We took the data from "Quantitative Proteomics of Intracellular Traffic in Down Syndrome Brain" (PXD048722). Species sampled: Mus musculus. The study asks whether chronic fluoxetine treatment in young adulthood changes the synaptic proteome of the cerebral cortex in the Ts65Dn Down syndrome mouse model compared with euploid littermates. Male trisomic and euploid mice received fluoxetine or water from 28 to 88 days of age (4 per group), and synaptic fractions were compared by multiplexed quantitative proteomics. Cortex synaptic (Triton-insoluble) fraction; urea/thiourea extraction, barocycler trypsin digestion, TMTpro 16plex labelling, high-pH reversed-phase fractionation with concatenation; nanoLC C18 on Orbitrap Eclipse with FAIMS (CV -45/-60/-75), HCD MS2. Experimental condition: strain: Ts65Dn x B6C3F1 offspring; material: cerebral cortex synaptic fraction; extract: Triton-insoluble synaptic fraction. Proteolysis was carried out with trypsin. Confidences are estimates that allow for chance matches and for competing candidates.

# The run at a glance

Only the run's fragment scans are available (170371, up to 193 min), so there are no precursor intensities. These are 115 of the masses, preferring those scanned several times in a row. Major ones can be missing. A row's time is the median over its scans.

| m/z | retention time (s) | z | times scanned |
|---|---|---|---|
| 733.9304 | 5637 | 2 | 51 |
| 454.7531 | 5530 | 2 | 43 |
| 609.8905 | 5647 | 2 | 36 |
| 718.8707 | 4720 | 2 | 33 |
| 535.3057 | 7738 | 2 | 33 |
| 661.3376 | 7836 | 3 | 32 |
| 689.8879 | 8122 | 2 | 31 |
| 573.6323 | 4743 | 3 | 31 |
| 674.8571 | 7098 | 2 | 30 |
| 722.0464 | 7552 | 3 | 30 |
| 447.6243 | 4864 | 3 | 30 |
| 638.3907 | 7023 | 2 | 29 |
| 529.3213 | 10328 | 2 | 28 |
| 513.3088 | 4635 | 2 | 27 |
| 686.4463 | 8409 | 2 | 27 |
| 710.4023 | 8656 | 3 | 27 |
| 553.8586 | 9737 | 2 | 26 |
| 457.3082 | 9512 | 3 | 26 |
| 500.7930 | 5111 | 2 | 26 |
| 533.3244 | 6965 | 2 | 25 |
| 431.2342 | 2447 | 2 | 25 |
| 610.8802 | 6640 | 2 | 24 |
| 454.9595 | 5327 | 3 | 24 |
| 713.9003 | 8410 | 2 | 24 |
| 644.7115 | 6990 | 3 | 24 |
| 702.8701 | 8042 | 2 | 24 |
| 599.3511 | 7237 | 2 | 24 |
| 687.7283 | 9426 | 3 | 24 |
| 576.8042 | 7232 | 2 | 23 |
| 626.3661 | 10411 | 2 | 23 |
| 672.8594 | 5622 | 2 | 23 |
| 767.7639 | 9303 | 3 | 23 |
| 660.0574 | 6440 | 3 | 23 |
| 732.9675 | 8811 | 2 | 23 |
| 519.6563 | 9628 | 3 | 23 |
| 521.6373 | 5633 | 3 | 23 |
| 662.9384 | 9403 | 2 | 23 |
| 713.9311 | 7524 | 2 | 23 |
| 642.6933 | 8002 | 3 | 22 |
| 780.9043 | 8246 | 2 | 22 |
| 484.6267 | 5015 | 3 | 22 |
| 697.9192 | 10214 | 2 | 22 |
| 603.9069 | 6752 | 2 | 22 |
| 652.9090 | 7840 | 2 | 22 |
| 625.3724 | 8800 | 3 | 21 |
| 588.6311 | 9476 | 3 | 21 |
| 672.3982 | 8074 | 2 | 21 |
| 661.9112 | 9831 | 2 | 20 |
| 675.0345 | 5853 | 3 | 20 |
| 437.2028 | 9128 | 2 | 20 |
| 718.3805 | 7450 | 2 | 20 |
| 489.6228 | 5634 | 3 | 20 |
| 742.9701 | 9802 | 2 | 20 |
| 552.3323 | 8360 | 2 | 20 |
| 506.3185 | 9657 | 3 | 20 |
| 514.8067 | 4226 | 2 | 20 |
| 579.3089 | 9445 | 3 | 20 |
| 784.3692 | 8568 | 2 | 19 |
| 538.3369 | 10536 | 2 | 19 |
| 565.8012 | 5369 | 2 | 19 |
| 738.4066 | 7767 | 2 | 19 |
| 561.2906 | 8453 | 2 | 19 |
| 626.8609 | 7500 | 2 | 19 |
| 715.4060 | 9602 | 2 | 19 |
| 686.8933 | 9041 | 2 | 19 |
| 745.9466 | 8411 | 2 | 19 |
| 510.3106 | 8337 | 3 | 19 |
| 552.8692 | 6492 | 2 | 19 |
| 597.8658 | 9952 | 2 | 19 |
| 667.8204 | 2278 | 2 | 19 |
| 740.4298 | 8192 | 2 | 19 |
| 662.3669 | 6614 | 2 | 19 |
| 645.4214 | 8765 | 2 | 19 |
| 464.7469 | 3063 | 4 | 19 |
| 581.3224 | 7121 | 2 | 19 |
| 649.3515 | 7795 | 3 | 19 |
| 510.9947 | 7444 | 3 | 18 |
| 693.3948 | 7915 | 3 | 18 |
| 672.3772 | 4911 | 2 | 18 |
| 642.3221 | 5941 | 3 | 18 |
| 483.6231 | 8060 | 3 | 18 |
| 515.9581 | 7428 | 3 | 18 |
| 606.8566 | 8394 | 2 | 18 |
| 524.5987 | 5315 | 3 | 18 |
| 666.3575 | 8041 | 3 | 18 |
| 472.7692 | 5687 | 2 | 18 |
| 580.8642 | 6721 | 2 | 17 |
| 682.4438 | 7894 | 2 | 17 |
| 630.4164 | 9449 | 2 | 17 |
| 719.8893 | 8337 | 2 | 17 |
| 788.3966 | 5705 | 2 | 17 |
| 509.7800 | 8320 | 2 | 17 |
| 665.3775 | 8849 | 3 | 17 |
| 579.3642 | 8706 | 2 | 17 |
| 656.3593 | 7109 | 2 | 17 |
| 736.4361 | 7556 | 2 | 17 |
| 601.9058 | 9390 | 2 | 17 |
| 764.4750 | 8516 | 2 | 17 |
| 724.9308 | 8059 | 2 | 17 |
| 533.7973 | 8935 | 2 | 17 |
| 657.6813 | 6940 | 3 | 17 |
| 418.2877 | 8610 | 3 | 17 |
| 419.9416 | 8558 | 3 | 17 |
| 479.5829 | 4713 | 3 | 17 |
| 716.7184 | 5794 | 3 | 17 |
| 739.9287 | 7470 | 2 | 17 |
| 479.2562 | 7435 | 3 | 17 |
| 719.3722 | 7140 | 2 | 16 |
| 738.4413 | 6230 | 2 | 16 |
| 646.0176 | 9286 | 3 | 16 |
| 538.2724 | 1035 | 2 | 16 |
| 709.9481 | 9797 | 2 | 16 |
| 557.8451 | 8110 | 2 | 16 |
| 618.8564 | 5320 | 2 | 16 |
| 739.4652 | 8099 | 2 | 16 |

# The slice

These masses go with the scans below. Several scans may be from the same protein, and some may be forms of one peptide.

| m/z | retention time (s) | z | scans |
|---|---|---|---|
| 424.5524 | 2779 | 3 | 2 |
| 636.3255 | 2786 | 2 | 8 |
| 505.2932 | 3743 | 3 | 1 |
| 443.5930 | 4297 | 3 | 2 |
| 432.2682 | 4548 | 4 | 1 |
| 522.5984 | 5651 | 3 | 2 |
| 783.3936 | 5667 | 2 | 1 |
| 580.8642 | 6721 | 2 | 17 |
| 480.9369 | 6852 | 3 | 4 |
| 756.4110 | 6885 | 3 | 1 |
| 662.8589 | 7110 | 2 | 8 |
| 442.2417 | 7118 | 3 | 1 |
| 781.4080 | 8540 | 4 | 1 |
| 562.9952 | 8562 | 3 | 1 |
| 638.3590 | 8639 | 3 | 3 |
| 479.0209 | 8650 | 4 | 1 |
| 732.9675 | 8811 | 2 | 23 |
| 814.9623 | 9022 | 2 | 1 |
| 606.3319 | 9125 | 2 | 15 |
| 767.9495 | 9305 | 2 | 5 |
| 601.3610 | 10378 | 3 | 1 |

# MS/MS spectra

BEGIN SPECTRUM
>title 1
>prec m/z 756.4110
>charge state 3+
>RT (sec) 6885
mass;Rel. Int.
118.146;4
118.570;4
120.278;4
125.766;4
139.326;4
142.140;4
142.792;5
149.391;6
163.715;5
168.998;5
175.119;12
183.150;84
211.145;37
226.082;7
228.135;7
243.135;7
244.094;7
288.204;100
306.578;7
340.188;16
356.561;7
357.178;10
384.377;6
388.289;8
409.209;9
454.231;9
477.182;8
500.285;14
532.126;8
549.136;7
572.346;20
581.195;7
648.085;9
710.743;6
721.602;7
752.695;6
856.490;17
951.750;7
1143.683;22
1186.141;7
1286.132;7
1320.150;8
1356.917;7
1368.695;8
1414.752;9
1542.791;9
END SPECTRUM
Plausible peptides:
1. PLENLEEEGLPK[TMTpro]NPDLR (confidence 90%)
Protein: 26S proteasome non-ATPase regulatory subunit 6 (Psmd6, Q99JI4)
Identified fragments: 175.119: y1, 183.150: a2, 211.145: b2, 226.082: int. EN-H2O, 228.135: int. NL, 243.135: int. LE, 244.094: int. EN, 288.204: y2, 340.188: b3, 357.178: int. LEN, 454.231: b4, 500.285: y4, 572.346: y7²⁺, 856.490: int. PK[TMTpro]NPD, 1143.683: y7

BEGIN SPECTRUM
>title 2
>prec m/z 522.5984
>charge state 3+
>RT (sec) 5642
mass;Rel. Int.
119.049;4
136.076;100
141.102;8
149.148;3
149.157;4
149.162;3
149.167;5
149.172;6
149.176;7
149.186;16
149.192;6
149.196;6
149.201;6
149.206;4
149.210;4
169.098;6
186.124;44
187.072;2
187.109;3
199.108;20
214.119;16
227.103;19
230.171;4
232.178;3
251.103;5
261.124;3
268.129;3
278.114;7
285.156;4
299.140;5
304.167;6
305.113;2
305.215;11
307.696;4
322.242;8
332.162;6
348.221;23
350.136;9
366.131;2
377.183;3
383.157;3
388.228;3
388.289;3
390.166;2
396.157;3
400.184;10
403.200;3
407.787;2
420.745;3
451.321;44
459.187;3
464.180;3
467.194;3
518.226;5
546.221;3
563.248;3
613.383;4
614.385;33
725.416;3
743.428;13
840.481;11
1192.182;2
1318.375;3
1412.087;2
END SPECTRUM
Plausible peptides:
1. NVADYYPEYK[TMTpro] (confidence 99%)
Protein: V-type proton ATPase subunit d 1 (Atp6v0d1, P51863)
Identified fragments: 136.076: immonium Y, 186.124: a2, 187.072: int. AD, 199.108: int. PE-CO, 214.119: b2, 227.103: int. PE, 261.124: int. YP, 268.129: b3-NH3, 285.156: b3, 305.215: cleaved tag, 307.696: y2²⁺, 350.136: int. ADY, 383.157: b4-NH3, 390.166: int. YPE, 400.184: b4, 420.745: y4²⁺, 451.321: y1, 546.221: b5-NH3, 563.248: b5, 614.385: y2, 725.416: y3-H2O, 743.428: y3, 840.481: y4

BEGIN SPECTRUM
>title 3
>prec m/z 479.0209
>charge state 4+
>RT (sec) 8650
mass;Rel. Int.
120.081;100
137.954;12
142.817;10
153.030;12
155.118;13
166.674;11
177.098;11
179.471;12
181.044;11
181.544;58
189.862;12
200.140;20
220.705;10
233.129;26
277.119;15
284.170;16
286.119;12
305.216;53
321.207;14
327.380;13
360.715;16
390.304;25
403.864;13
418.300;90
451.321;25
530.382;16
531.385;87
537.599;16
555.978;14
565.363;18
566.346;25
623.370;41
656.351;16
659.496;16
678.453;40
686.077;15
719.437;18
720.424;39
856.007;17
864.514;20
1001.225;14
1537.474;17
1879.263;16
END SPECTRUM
Plausible peptides:
1. [TMTpro]-LLFEGAGSNPGDK[TMTpro] (confidence 99%)
Protein: V-type proton ATPase subunit d 1 (Atp6v0d1, P51863)
Identified fragments: 120.081: immonium F, 277.119: int. FE, 305.216: cleaved tag, 360.715: y4²⁺, 390.304: a1, 418.300: b1, 451.321: y1, 531.385: b2, 566.346: y2, 623.370: y3, 678.453: b3, 720.424: y4, 864.514: b5

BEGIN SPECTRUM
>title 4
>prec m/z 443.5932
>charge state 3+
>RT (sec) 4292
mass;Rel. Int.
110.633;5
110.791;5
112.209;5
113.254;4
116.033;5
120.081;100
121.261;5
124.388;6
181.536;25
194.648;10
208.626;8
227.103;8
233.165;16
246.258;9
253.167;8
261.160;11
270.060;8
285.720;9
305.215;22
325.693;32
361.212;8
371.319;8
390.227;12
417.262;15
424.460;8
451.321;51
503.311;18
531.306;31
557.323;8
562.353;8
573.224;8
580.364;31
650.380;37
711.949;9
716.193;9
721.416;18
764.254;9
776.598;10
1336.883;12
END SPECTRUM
Plausible peptides:
1. FIRNFAEK[TMTpro] (confidence 99%)
Protein: ATP synthase F(0) complex subunit g, mitochondrial (Atp5mg, Q9CPQ8)
Identified fragments: 120.081: immonium F, 233.165: a2, 261.160: b2, 305.215: cleaved tag, 417.262: b3, 451.321: y1, 503.311: a4, 531.306: b4, 562.353: y2-H2O, 580.364: y2

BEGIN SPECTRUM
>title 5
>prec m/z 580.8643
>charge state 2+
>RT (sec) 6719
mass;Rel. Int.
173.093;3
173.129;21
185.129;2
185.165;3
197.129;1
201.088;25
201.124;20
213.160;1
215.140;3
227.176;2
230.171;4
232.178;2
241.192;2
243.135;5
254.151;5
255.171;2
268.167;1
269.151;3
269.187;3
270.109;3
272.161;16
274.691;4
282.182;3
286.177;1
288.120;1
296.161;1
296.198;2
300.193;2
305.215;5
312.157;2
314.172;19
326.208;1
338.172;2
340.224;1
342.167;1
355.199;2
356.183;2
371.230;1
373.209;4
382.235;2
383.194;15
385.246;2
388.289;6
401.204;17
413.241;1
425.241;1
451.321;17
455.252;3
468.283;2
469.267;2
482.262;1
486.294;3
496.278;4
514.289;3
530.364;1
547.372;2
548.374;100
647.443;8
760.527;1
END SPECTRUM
Plausible peptides:
1. SIAELVPK[TMTpro] (confidence 99%)
Protein: V-type proton ATPase subunit d 1 (Atp6v0d1, P51863)
Identified fragments: 173.093: int. AE-CO, 173.129: a2, 185.129: int. IA, 185.165: int. LV-CO, 197.129: int. VP, 201.088: int. AE, 201.124: b2, 213.160: int. LV, 215.140: int. EL-CO, 243.135: int. EL, 254.151: b3-H2O, 272.161: b3, 296.161: int. IAE-H2O, 305.215: cleaved tag, 314.172: int. IAE, 373.209: a4, 383.194: b4-H2O, 401.204: b4, 413.241: int. AELV, 451.321: y1, 486.294: a5, 496.278: b5-H2O, 514.289: b5, 530.364: y2-H2O, 548.374: y2, 647.443: y3, 760.527: y4

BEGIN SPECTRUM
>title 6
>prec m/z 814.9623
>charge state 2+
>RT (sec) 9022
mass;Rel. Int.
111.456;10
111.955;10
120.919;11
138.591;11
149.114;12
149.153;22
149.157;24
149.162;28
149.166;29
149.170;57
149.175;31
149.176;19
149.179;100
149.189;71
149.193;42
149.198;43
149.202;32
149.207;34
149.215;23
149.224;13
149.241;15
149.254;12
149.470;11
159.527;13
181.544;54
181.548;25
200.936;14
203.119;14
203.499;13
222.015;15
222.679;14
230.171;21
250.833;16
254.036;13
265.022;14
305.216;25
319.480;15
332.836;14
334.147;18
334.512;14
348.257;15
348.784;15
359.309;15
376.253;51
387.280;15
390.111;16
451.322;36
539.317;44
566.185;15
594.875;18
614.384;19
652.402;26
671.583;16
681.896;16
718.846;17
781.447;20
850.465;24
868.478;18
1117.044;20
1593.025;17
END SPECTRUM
Plausible peptides:
1. [TMTpro]-AYLESFYK[TMTpro] (confidence 99%)
Protein: V-type proton ATPase subunit d 1 (Atp6v0d1, P51863)
Identified fragments: 305.216: cleaved tag, 348.257: a1, 376.253: b1, 451.322: y1, 539.317: b2, 614.384: y2, 652.402: b3, 781.447: b4, 850.465: b5-H2O, 868.478: b5

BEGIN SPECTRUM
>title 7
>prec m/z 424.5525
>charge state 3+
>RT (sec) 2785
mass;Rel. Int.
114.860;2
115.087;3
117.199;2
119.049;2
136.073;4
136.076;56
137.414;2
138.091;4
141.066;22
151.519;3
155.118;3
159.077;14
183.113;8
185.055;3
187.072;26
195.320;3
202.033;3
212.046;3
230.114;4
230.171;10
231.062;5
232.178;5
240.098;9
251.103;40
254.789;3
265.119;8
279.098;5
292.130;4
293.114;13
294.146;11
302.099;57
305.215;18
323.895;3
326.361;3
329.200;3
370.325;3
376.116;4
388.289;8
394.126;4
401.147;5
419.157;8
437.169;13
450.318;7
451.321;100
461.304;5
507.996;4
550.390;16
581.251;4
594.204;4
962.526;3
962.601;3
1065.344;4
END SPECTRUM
Plausible peptides:
1. ADDYEQVK[TMTpro] (confidence 98%)
Protein: V-type proton ATPase subunit d 1 (Atp6v0d1, P51863)
Identified fragments: 136.076: immonium Y, 159.077: a2, 187.072: b2, 231.062: int. DD, 251.103: int. DY-CO, 265.119: int. YE-CO, 279.098: int. DY, 293.114: int. YE, 302.099: b3, 305.215: cleaved tag, 394.126: int. DDY, 451.321: y1, 550.390: y2, 594.204: b5

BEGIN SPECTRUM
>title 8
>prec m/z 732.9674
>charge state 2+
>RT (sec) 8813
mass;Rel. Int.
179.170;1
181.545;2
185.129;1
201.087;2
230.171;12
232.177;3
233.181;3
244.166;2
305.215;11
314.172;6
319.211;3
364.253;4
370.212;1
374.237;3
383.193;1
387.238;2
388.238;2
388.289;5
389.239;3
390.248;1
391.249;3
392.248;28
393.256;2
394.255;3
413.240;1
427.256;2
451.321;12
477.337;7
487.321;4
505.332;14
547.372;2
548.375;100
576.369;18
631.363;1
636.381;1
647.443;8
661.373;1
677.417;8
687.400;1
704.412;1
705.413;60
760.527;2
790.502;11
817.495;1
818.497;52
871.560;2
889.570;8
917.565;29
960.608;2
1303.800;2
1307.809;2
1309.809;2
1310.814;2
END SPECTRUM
Compared with scan 5, this peptide measures about 304.21 Da heavier. Recurring here: scan 5's y1, y2, y3 and y4. Shifted by that mass: scan 5's b2 to 505.332, b3 to 576.369, b4 to 705.413, b5 to 818.497.
Plausible peptides:
1. [TMTpro]-SIAELVPK[TMTpro] (confidence 99%)
Protein: V-type proton ATPase subunit d 1 (Atp6v0d1, P51863)
Identified fragments: 185.129: int. IA, 201.087: int. AE, 305.215: cleaved tag, 314.172: int. IAE, 364.253: a1, 392.248: b1, 413.240: int. AELV, 427.256: int. IAEL, 451.321: y1, 477.337: a2, 487.321: b2-H2O, 505.332: b2, 548.375: y2, 576.369: b3, 647.443: y3, 677.417: a4, 687.400: b4-H2O, 705.413: b4, 760.527: y4, 790.502: a5, 818.497: b5, 871.560: y5-H2O, 889.570: y5, 917.565: b6, 960.608: y6

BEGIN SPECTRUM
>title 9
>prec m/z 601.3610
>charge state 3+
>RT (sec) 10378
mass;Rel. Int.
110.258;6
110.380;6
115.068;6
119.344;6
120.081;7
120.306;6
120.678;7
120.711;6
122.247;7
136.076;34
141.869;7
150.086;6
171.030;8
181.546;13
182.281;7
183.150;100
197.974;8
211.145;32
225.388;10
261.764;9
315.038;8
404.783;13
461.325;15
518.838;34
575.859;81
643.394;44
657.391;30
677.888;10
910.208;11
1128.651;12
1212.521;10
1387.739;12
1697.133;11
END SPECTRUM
Plausible peptides:
1. [TMTpro]-AK[TMTpro]IDNYIPIF (confidence 65%)
Protein: V-type proton ATPase subunit d 1 (Atp6v0d1, P51863), if the peptide is right
Identified fragments: 120.081: immonium F, 136.076: immonium Y, 404.783: b2²⁺, 461.325: b3²⁺, 518.838: b4²⁺, 575.859: b5²⁺, 657.391: b6²⁺

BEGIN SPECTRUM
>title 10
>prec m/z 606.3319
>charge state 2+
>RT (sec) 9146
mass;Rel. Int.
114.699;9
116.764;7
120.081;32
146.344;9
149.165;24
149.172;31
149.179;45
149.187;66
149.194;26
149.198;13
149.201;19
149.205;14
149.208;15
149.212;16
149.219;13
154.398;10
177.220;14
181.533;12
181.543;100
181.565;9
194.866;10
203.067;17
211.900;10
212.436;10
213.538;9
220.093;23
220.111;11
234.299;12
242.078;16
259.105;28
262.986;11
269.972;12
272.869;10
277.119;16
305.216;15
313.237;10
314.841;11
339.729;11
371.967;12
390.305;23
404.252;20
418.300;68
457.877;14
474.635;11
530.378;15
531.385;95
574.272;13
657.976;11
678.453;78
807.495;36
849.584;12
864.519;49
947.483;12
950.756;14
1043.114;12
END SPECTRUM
Relative to scan 3, this peptide measures about 701.41 Da lighter. The peaks in common include scan 3's b1, b2, b3 and b5.
Plausible peptides:
1. [TMTpro]-LLFEGAGSN (confidence 99%)
Protein: V-type proton ATPase subunit d 1 (Atp6v0d1, P51863)
Identified fragments: 120.081: immonium F, 203.067: y2-NH3, 220.093: y2, 259.105: y3-H2O, 305.216: cleaved tag, 390.305: a1, 418.300: b1, 531.385: b2, 678.453: b3, 807.495: b4, 864.519: b5

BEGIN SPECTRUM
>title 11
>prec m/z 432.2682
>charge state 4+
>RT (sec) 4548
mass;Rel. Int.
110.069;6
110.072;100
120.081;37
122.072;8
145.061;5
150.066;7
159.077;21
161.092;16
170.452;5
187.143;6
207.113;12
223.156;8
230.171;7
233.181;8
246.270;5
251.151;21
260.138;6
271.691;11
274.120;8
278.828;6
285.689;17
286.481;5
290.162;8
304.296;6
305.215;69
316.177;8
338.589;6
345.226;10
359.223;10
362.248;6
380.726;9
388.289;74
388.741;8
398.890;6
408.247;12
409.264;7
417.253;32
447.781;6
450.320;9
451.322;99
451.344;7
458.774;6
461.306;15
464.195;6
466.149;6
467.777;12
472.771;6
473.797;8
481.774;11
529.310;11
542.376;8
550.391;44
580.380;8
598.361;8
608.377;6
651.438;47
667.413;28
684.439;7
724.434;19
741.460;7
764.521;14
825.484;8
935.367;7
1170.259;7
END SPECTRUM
Plausible peptides:
1. TGSFK[TMTpro]HLTVK[TMTpro] (confidence 99%)
Protein: ATP synthase F(0) complex subunit g, mitochondrial (Atp5mg, Q9CPQ8)
Identified fragments: 110.072: immonium H, 120.081: immonium F, 159.077: b2, 305.215: cleaved tag, 451.322: y1, 472.771: b6-H2O²⁺, 481.774: b6²⁺, 529.310: b7-H2O²⁺, 550.391: y2, 651.438: y3, 667.413: int. SFK[TMTpro], 724.434: int. GSFK[TMTpro], 764.521: y4, 825.484: b5

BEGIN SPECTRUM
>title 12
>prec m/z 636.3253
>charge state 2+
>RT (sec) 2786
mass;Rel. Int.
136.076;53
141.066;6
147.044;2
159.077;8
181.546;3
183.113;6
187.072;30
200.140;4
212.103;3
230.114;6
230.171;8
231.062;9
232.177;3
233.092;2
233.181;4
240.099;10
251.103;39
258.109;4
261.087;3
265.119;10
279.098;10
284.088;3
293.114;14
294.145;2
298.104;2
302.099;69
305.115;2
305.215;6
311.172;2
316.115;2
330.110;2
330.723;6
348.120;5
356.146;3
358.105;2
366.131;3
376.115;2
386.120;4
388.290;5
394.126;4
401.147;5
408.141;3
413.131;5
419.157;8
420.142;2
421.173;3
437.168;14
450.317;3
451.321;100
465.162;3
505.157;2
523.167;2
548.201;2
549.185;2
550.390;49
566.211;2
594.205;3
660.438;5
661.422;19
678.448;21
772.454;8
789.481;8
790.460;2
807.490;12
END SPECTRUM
Same neutral mass as scan 7, in a different charge state and at about the same time. Recurring here: that scan's b2, b3, b5, y1 and y2.
Plausible peptides:
1. ADDYEQVK[TMTpro] (confidence 99%)
Protein: V-type proton ATPase subunit d 1 (Atp6v0d1, P51863)
Identified fragments: 136.076: immonium Y, 159.077: a2, 187.072: b2, 230.114: int. EQ-CO, 231.062: int. DD, 240.099: int. EQ-H2O, 251.103: int. DY-CO, 258.109: int. EQ, 265.119: int. YE-CO, 279.098: int. DY, 284.088: b3-H2O, 293.114: int. YE, 302.099: b3, 305.215: cleaved tag, 394.126: int. DDY, 408.141: int. DYE, 421.173: int. YEQ, 437.168: a4, 451.321: y1, 465.162: b4, 523.167: int. DDYE, 550.390: y2, 566.211: a5, 594.205: b5, 660.438: y3-H2O, 661.422: y3-NH3, 678.448: y3, 789.481: y4-H2O, 790.460: y4-NH3, 807.490: y4

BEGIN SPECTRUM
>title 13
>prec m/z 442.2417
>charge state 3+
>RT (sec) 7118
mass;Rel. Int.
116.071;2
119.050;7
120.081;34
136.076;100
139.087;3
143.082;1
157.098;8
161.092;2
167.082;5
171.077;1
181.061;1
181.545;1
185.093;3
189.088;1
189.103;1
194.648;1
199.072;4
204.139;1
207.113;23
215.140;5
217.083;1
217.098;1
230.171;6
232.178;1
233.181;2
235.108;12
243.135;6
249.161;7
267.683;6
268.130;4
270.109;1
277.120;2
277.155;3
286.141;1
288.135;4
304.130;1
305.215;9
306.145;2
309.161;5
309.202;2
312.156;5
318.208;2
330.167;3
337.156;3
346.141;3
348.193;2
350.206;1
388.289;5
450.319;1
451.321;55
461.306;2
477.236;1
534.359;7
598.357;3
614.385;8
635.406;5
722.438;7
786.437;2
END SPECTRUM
Relative to scan 6, the neutral mass is about 304.21 Da lighter. The peaks in common include scan 6's y1 and y2. Shifted by that mass: scan 6's b2 to 235.108, b3 to 348.193, b4 to 477.236.
Plausible peptides:
1. AYLESFYK[TMTpro] (confidence 95%)
Protein: V-type proton ATPase subunit d 1 (Atp6v0d1, P51863)
Identified fragments: 120.081: immonium F, 136.076: immonium Y, 189.088: int. ES-CO, 199.072: int. ES-H2O, 207.113: a2, 215.140: int. LE-CO, 217.083: int. ES, 217.098: b2-H2O, 235.108: b2, 243.135: int. LE, 249.161: int. YL-CO, 277.155: int. YL, 305.215: cleaved tag, 312.156: int. LES-H2O, 330.167: int. LES, 348.193: b3, 451.321: y1, 477.236: b4, 614.385: y2

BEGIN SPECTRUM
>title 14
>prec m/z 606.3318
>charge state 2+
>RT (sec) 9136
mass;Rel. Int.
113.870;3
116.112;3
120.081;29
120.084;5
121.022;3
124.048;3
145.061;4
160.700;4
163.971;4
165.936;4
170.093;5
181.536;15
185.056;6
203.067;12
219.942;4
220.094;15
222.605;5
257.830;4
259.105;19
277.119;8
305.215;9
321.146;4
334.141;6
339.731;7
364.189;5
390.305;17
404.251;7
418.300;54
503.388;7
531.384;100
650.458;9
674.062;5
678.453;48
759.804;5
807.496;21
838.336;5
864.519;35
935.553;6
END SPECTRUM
Same precursor as scan 10 and at about the same time. The peaks in common include that scan's b1, b2, b3, b4, b5 and y2.
Plausible peptides:
1. [TMTpro]-LLFEGAGSN (confidence 99%)
Protein: V-type proton ATPase subunit d 1 (Atp6v0d1, P51863)
Identified fragments: 120.081: immonium F, 145.061: int. GS, 203.067: y2-NH3, 220.094: y2, 259.105: y3-H2O, 277.119: y3, 305.215: cleaved tag, 334.141: int. FEG, 390.305: a1, 418.300: b1, 503.388: a2, 531.384: b2, 650.458: a3, 678.453: b3, 807.496: b4, 864.519: b5, 935.553: b6

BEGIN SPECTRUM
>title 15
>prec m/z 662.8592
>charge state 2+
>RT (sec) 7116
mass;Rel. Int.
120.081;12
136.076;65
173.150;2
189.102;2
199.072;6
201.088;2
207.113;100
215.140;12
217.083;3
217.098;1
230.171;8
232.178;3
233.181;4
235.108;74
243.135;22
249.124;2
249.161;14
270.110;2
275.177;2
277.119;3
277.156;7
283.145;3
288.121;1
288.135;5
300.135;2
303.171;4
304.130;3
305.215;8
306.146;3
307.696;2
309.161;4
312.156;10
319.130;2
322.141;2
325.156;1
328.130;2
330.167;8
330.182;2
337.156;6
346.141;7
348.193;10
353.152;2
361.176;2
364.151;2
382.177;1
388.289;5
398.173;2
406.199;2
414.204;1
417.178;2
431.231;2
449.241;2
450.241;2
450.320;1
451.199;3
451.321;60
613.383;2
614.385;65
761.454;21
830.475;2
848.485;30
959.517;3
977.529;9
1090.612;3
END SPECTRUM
The same neutral mass as scan 13, at another charge and at about the same time. Recurring here: that scan's b2, b3, y1 and y2.
Plausible peptides:
1. AYLESFYK[TMTpro] (confidence 99%)
Protein: V-type proton ATPase subunit d 1 (Atp6v0d1, P51863)
Identified fragments: 120.081: immonium F, 136.076: immonium Y, 199.072: int. ES-H2O, 207.113: a2, 215.140: int. LE-CO, 217.083: int. ES, 217.098: b2-H2O, 235.108: b2, 243.135: int. LE, 249.161: int. YL-CO, 277.156: int. YL, 305.215: cleaved tag, 312.156: int. LES-H2O, 330.167: int. LES, 330.182: b3-H2O, 346.141: int. ESF-H2O, 348.193: b3, 364.151: int. ESF, 398.173: int. SFY, 406.199: int. YLE, 451.321: y1, 614.385: y2, 761.454: y3, 830.475: y4-H2O, 848.485: y4, 959.517: y5-H2O, 977.529: y5, 1090.612: y6

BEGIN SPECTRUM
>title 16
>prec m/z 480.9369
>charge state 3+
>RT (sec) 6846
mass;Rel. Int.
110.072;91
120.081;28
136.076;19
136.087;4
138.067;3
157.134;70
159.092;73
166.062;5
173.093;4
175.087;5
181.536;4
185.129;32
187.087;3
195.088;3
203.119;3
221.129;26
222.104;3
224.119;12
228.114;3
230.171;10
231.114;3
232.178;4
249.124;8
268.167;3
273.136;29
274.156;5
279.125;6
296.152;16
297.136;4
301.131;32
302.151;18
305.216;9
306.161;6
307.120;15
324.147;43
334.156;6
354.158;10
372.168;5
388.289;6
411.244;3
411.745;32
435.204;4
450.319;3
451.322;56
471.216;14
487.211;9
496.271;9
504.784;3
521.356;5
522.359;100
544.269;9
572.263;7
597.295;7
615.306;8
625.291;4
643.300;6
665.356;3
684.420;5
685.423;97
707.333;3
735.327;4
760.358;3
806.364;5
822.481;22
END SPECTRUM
Plausible peptides:
1. LATFWHYAK[TMTpro] (confidence 99%)
Protein: ATP synthase F(0) complex subunit g, mitochondrial (Atp5mg, Q9CPQ8)
Identified fragments: 110.072: immonium H, 120.081: immonium F, 136.076: immonium Y, 157.134: a2, 159.092: immonium W, 173.093: int. AT, 185.129: b2, 221.129: int. TF-CO, 231.114: int. TF-H2O, 249.124: int. TF, 268.167: b3-H2O, 273.136: int. HY-CO, 296.152: int. WH-CO, 301.131: int. HY, 305.216: cleaved tag, 306.161: int. FW-CO, 324.147: int. WH, 334.156: int. FW, 372.168: int. HYA, 411.745: y4²⁺, 435.204: int. TFW, 451.322: y1, 471.216: int. FWH, 487.211: int. WHY, 496.271: y5-NH3²⁺, 504.784: y5²⁺, 522.359: y2, 572.263: int. TFWH, 685.423: y3, 822.481: y4

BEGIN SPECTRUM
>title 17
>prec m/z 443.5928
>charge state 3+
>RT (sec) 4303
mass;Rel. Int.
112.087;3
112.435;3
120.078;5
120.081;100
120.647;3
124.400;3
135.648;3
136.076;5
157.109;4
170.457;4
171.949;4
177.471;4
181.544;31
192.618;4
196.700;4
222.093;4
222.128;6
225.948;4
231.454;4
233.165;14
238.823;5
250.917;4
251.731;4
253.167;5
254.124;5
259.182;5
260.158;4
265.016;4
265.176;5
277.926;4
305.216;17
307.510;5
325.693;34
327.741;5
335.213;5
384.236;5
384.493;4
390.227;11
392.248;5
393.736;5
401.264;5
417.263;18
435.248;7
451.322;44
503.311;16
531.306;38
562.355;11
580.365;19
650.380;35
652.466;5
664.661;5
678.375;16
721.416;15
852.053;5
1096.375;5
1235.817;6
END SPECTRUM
The same precursor as scan 4 and at about the same time. Recurring here: scan 4's b3, b4, y1 and y2.
Plausible peptides:
1. FIRNFAEK[TMTpro] (confidence 99%)
Protein: ATP synthase F(0) complex subunit g, mitochondrial (Atp5mg, Q9CPQ8)
Identified fragments: 112.087: immonium R-NH3, 120.081: immonium F, 233.165: a2, 305.216: cleaved tag, 384.236: int. IRN, 417.263: b3, 451.322: y1, 503.311: a4, 531.306: b4, 562.355: y2-H2O, 580.365: y2, 650.380: a5, 678.375: b5

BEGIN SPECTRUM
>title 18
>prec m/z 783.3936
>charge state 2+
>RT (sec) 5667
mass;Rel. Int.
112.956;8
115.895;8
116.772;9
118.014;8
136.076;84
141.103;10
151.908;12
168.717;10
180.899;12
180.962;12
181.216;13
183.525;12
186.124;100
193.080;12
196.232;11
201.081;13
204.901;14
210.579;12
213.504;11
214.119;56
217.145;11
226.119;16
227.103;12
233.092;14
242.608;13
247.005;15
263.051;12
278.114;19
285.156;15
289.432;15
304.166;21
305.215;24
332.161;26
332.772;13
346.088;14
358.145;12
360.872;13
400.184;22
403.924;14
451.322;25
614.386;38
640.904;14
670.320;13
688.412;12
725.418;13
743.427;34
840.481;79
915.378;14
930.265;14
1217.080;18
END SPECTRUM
The same neutral mass as scan 2, in a different charge state and at about the same time. The peaks in common include that scan's b2, b3, b4, y1, y2, y3 and y4.
Plausible peptides:
1. NVADYYPEYK[TMTpro] (confidence 99%)
Protein: V-type proton ATPase subunit d 1 (Atp6v0d1, P51863)
Identified fragments: 136.076: immonium Y, 186.124: a2, 214.119: b2, 227.103: int. PE, 285.156: b3, 305.215: cleaved tag, 400.184: b4, 451.322: y1, 614.386: y2, 725.418: y3-H2O, 743.427: y3, 840.481: y4

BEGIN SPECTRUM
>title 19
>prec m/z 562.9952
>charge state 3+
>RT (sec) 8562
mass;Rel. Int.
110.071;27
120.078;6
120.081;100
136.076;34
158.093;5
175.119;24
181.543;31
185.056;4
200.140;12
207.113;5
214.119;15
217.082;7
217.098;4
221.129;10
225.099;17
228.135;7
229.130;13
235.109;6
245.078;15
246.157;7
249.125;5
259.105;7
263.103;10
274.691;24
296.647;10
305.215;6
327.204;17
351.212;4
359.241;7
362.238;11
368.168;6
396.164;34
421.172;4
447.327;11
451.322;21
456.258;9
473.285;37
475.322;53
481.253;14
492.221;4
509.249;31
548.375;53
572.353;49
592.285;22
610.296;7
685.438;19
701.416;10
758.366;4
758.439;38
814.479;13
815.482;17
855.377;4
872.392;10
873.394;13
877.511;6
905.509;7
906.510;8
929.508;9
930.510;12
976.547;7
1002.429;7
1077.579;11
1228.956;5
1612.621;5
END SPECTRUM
Plausible peptides:
1. [TMTpro]-GLPEGFAYPK[TMTpro] (confidence 99%)
Protein: Sulfide:quinone oxidoreductase, mitochondrial (Sqor, Q9R112)
Identified fragments: 120.081: immonium F, 136.076: immonium Y, 274.691: y2²⁺, 305.215: cleaved tag, 362.238: b1, 447.327: a2, 451.322: y1, 475.322: b2, 548.375: y2, 701.416: b4, 758.439: b5, 877.511: a6, 905.509: b6, 906.510: b6+i, 976.547: b7

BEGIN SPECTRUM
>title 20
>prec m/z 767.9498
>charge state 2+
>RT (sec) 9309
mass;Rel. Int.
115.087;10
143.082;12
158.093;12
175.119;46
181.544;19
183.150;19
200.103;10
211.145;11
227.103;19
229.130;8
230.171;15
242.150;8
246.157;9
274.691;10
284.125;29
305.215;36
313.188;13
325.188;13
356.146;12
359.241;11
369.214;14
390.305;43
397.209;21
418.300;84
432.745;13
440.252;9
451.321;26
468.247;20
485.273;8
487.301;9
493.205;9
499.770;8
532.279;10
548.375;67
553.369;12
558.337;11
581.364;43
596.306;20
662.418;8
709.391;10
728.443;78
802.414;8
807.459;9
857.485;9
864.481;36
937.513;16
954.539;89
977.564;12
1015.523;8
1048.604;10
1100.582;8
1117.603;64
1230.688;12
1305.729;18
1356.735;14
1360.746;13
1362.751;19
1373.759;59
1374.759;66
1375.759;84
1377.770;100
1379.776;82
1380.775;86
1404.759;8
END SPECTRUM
Plausible peptides:
1. [TMTpro]-LYPEGLAQLAR (confidence 99%)
Protein: V-type proton ATPase subunit d 1 (Atp6v0d1, P51863)
Identified fragments: 158.093: y1-NH3, 175.119: y1, 229.130: y2-NH3, 242.150: int. GLA, 246.157: y2, 284.125: int. PEG, 305.215: cleaved tag, 313.188: int. LAQ, 359.241: y3, 390.305: a1, 397.209: int. PEGL, 418.300: b1, 468.247: int. PEGLA, 487.301: y4, 553.369: a2, 558.337: y5, 581.364: b2, 596.306: int. PEGLAQ, 728.443: y7, 807.459: b4, 857.485: y8, 864.481: b5, 937.513: y9-NH3, 954.539: y9, 977.564: b6, 1048.604: b7, 1100.582: y10-NH3, 1117.603: y10

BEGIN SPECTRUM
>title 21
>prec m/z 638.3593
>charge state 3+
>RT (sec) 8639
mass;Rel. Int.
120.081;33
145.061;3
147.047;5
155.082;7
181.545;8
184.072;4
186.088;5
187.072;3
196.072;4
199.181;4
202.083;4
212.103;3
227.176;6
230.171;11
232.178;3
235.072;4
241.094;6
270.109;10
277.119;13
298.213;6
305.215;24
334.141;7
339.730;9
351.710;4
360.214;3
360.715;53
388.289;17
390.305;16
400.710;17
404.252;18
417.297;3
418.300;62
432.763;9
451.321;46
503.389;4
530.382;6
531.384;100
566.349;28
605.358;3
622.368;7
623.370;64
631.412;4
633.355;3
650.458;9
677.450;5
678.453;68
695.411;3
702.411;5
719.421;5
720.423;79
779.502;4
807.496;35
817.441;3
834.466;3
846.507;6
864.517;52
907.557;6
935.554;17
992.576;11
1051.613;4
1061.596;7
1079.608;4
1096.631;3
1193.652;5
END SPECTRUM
Same neutral mass as scan 3, in a different charge state and at about the same time. Shared peaks include scan 3's b2, b3, b5, y1, y2, y3, y4 and y4²⁺.
Plausible peptides:
1. [TMTpro]-LLFEGAGSNPGDK[TMTpro] (confidence 99%)
Protein: V-type proton ATPase subunit d 1 (Atp6v0d1, P51863)
Identified fragments: 120.081: immonium F, 145.061: int. GS, 155.082: int. PG, 184.072: int. SN-H2O, 186.088: int. GAG, 187.072: int. EG, 202.083: int. SN, 212.103: int. NP, 270.109: int. PGD, 277.119: int. FE, 305.215: cleaved tag, 334.141: int. FEG, 351.710: y4-H2O²⁺, 360.715: y4²⁺, 390.305: a1, 418.300: b1, 451.321: y1, 503.389: a2, 531.384: b2, 566.349: y2, 605.358: y3-H2O, 623.370: y3, 650.458: a3, 678.453: b3, 702.411: y4-H2O, 720.423: y4, 779.502: a4, 807.496: b4, 817.441: y5-NH3, 834.466: y5, 846.507: b5-H2O, 864.517: b5, 907.557: a6, 935.554: b6, 992.576: b7, 1051.613: a8, 1061.596: b8-H2O, 1079.608: b8, 1193.652: b9

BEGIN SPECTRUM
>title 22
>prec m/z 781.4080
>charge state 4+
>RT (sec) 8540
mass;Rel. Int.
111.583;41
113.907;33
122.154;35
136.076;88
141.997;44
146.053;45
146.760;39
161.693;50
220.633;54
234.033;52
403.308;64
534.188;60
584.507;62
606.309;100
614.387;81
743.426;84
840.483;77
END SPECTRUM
Against scan 2, the neutral mass is about 1556.83 Da heavier. The peaks in common include that scan's y2, y3 and y4.
Plausible peptides:
1. [TMTpro]-ADDYEQVK[TMTpro]NVADYYPEYK[TMTpro] (confidence 60%)
Protein: V-type proton ATPase subunit d 1 (Atp6v0d1, P51863), if the peptide is right
Identified fragments: 136.076: immonium Y, 606.309: b3, 614.387: y2, 743.426: y3, 840.483: y4

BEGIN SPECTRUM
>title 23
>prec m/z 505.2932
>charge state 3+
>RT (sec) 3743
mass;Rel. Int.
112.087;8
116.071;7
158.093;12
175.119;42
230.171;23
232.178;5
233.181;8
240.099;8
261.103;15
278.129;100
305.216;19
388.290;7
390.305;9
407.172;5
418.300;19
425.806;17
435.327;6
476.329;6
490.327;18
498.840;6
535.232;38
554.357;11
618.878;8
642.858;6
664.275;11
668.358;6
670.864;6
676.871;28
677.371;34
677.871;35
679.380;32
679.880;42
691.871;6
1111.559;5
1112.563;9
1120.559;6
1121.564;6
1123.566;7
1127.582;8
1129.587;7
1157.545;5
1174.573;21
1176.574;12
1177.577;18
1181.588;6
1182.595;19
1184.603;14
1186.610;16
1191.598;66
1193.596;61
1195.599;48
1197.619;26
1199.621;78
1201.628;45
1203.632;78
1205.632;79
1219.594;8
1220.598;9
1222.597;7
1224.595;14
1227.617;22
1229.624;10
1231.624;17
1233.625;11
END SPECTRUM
Plausible peptides:
1. [TMTpro]-LK[TMTpro]EQECR (confidence 99%)
Protein: V-type proton ATPase subunit d 1 (Atp6v0d1, P51863)
Identified fragments: 112.087: immonium R-NH3, 158.093: y1-NH3, 175.119: y1, 261.103: y2-NH3, 278.129: y2, 305.216: cleaved tag, 390.305: a1, 407.172: y3, 418.300: b1, 425.806: b2²⁺, 490.327: b3²⁺, 535.232: y4, 554.357: b4²⁺, 618.878: b5²⁺, 664.275: y5

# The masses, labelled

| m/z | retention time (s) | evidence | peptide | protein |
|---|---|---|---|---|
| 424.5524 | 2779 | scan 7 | ADDYEQVK[TMTpro] | Atp6v0d1 |
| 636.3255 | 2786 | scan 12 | ADDYEQVK[TMTpro] | Atp6v0d1 |
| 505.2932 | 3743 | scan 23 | [TMTpro]-LK[TMTpro]EQECR | Atp6v0d1 |
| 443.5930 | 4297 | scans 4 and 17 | FIRNFAEK[TMTpro] | Atp5mg |
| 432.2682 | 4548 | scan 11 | TGSFK[TMTpro]HLTVK[TMTpro] | Atp5mg |
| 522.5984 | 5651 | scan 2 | NVADYYPEYK[TMTpro] | Atp6v0d1 |
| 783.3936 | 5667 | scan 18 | NVADYYPEYK[TMTpro] | Atp6v0d1 |
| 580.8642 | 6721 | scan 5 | SIAELVPK[TMTpro] | Atp6v0d1 |
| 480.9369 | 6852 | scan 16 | LATFWHYAK[TMTpro] | Atp5mg |
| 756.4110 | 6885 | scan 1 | PLENLEEEGLPK[TMTpro]NPDLR | Psmd6 |
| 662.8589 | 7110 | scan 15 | AYLESFYK[TMTpro] | Atp6v0d1 |
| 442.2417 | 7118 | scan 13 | AYLESFYK[TMTpro] | Atp6v0d1 |
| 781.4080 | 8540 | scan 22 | [TMTpro]-ADDYEQVK[TMTpro]NVADYYPEYK[TMTpro] (uncertain) | Atp6v0d1, if the peptide is right |
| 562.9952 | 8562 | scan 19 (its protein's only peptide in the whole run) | [TMTpro]-GLPEGFAYPK[TMTpro] | Sqor (rests on one peptide) |
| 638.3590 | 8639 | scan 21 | [TMTpro]-LLFEGAGSNPGDK[TMTpro] | Atp6v0d1 |
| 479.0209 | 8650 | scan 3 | [TMTpro]-LLFEGAGSNPGDK[TMTpro] | Atp6v0d1 |
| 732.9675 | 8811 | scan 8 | [TMTpro]-SIAELVPK[TMTpro] | Atp6v0d1 |
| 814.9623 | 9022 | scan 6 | [TMTpro]-AYLESFYK[TMTpro] | Atp6v0d1 |
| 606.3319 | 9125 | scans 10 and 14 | [TMTpro]-LLFEGAGSN | Atp6v0d1 |
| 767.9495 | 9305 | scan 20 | [TMTpro]-LYPEGLAQLAR | Atp6v0d1 |
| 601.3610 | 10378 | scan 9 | [TMTpro]-AK[TMTpro]IDNYIPIF (uncertain) | Atp6v0d1, if the peptide is right |

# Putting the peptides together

- Scans 2, 3, 5, 6, 7, 8, 10, 12, 13, 14, 15, 18, 20, 21 and 23: 8 peptides of V-type proton ATPase subunit d 1 (Atp6v0d1, P51863). These scans cover residues 121-128, 188-195, 247-288 and 321-327 of its 351 residues. Scans 9 and 22 may belong here too.
- Scans 4, 11, 16 and 17: 3 peptides of ATP synthase F(0) complex subunit g, mitochondrial (Atp5mg, Q9CPQ8). These scans cover residues 4-11, 27-35 and 62-71 of its 103 residues.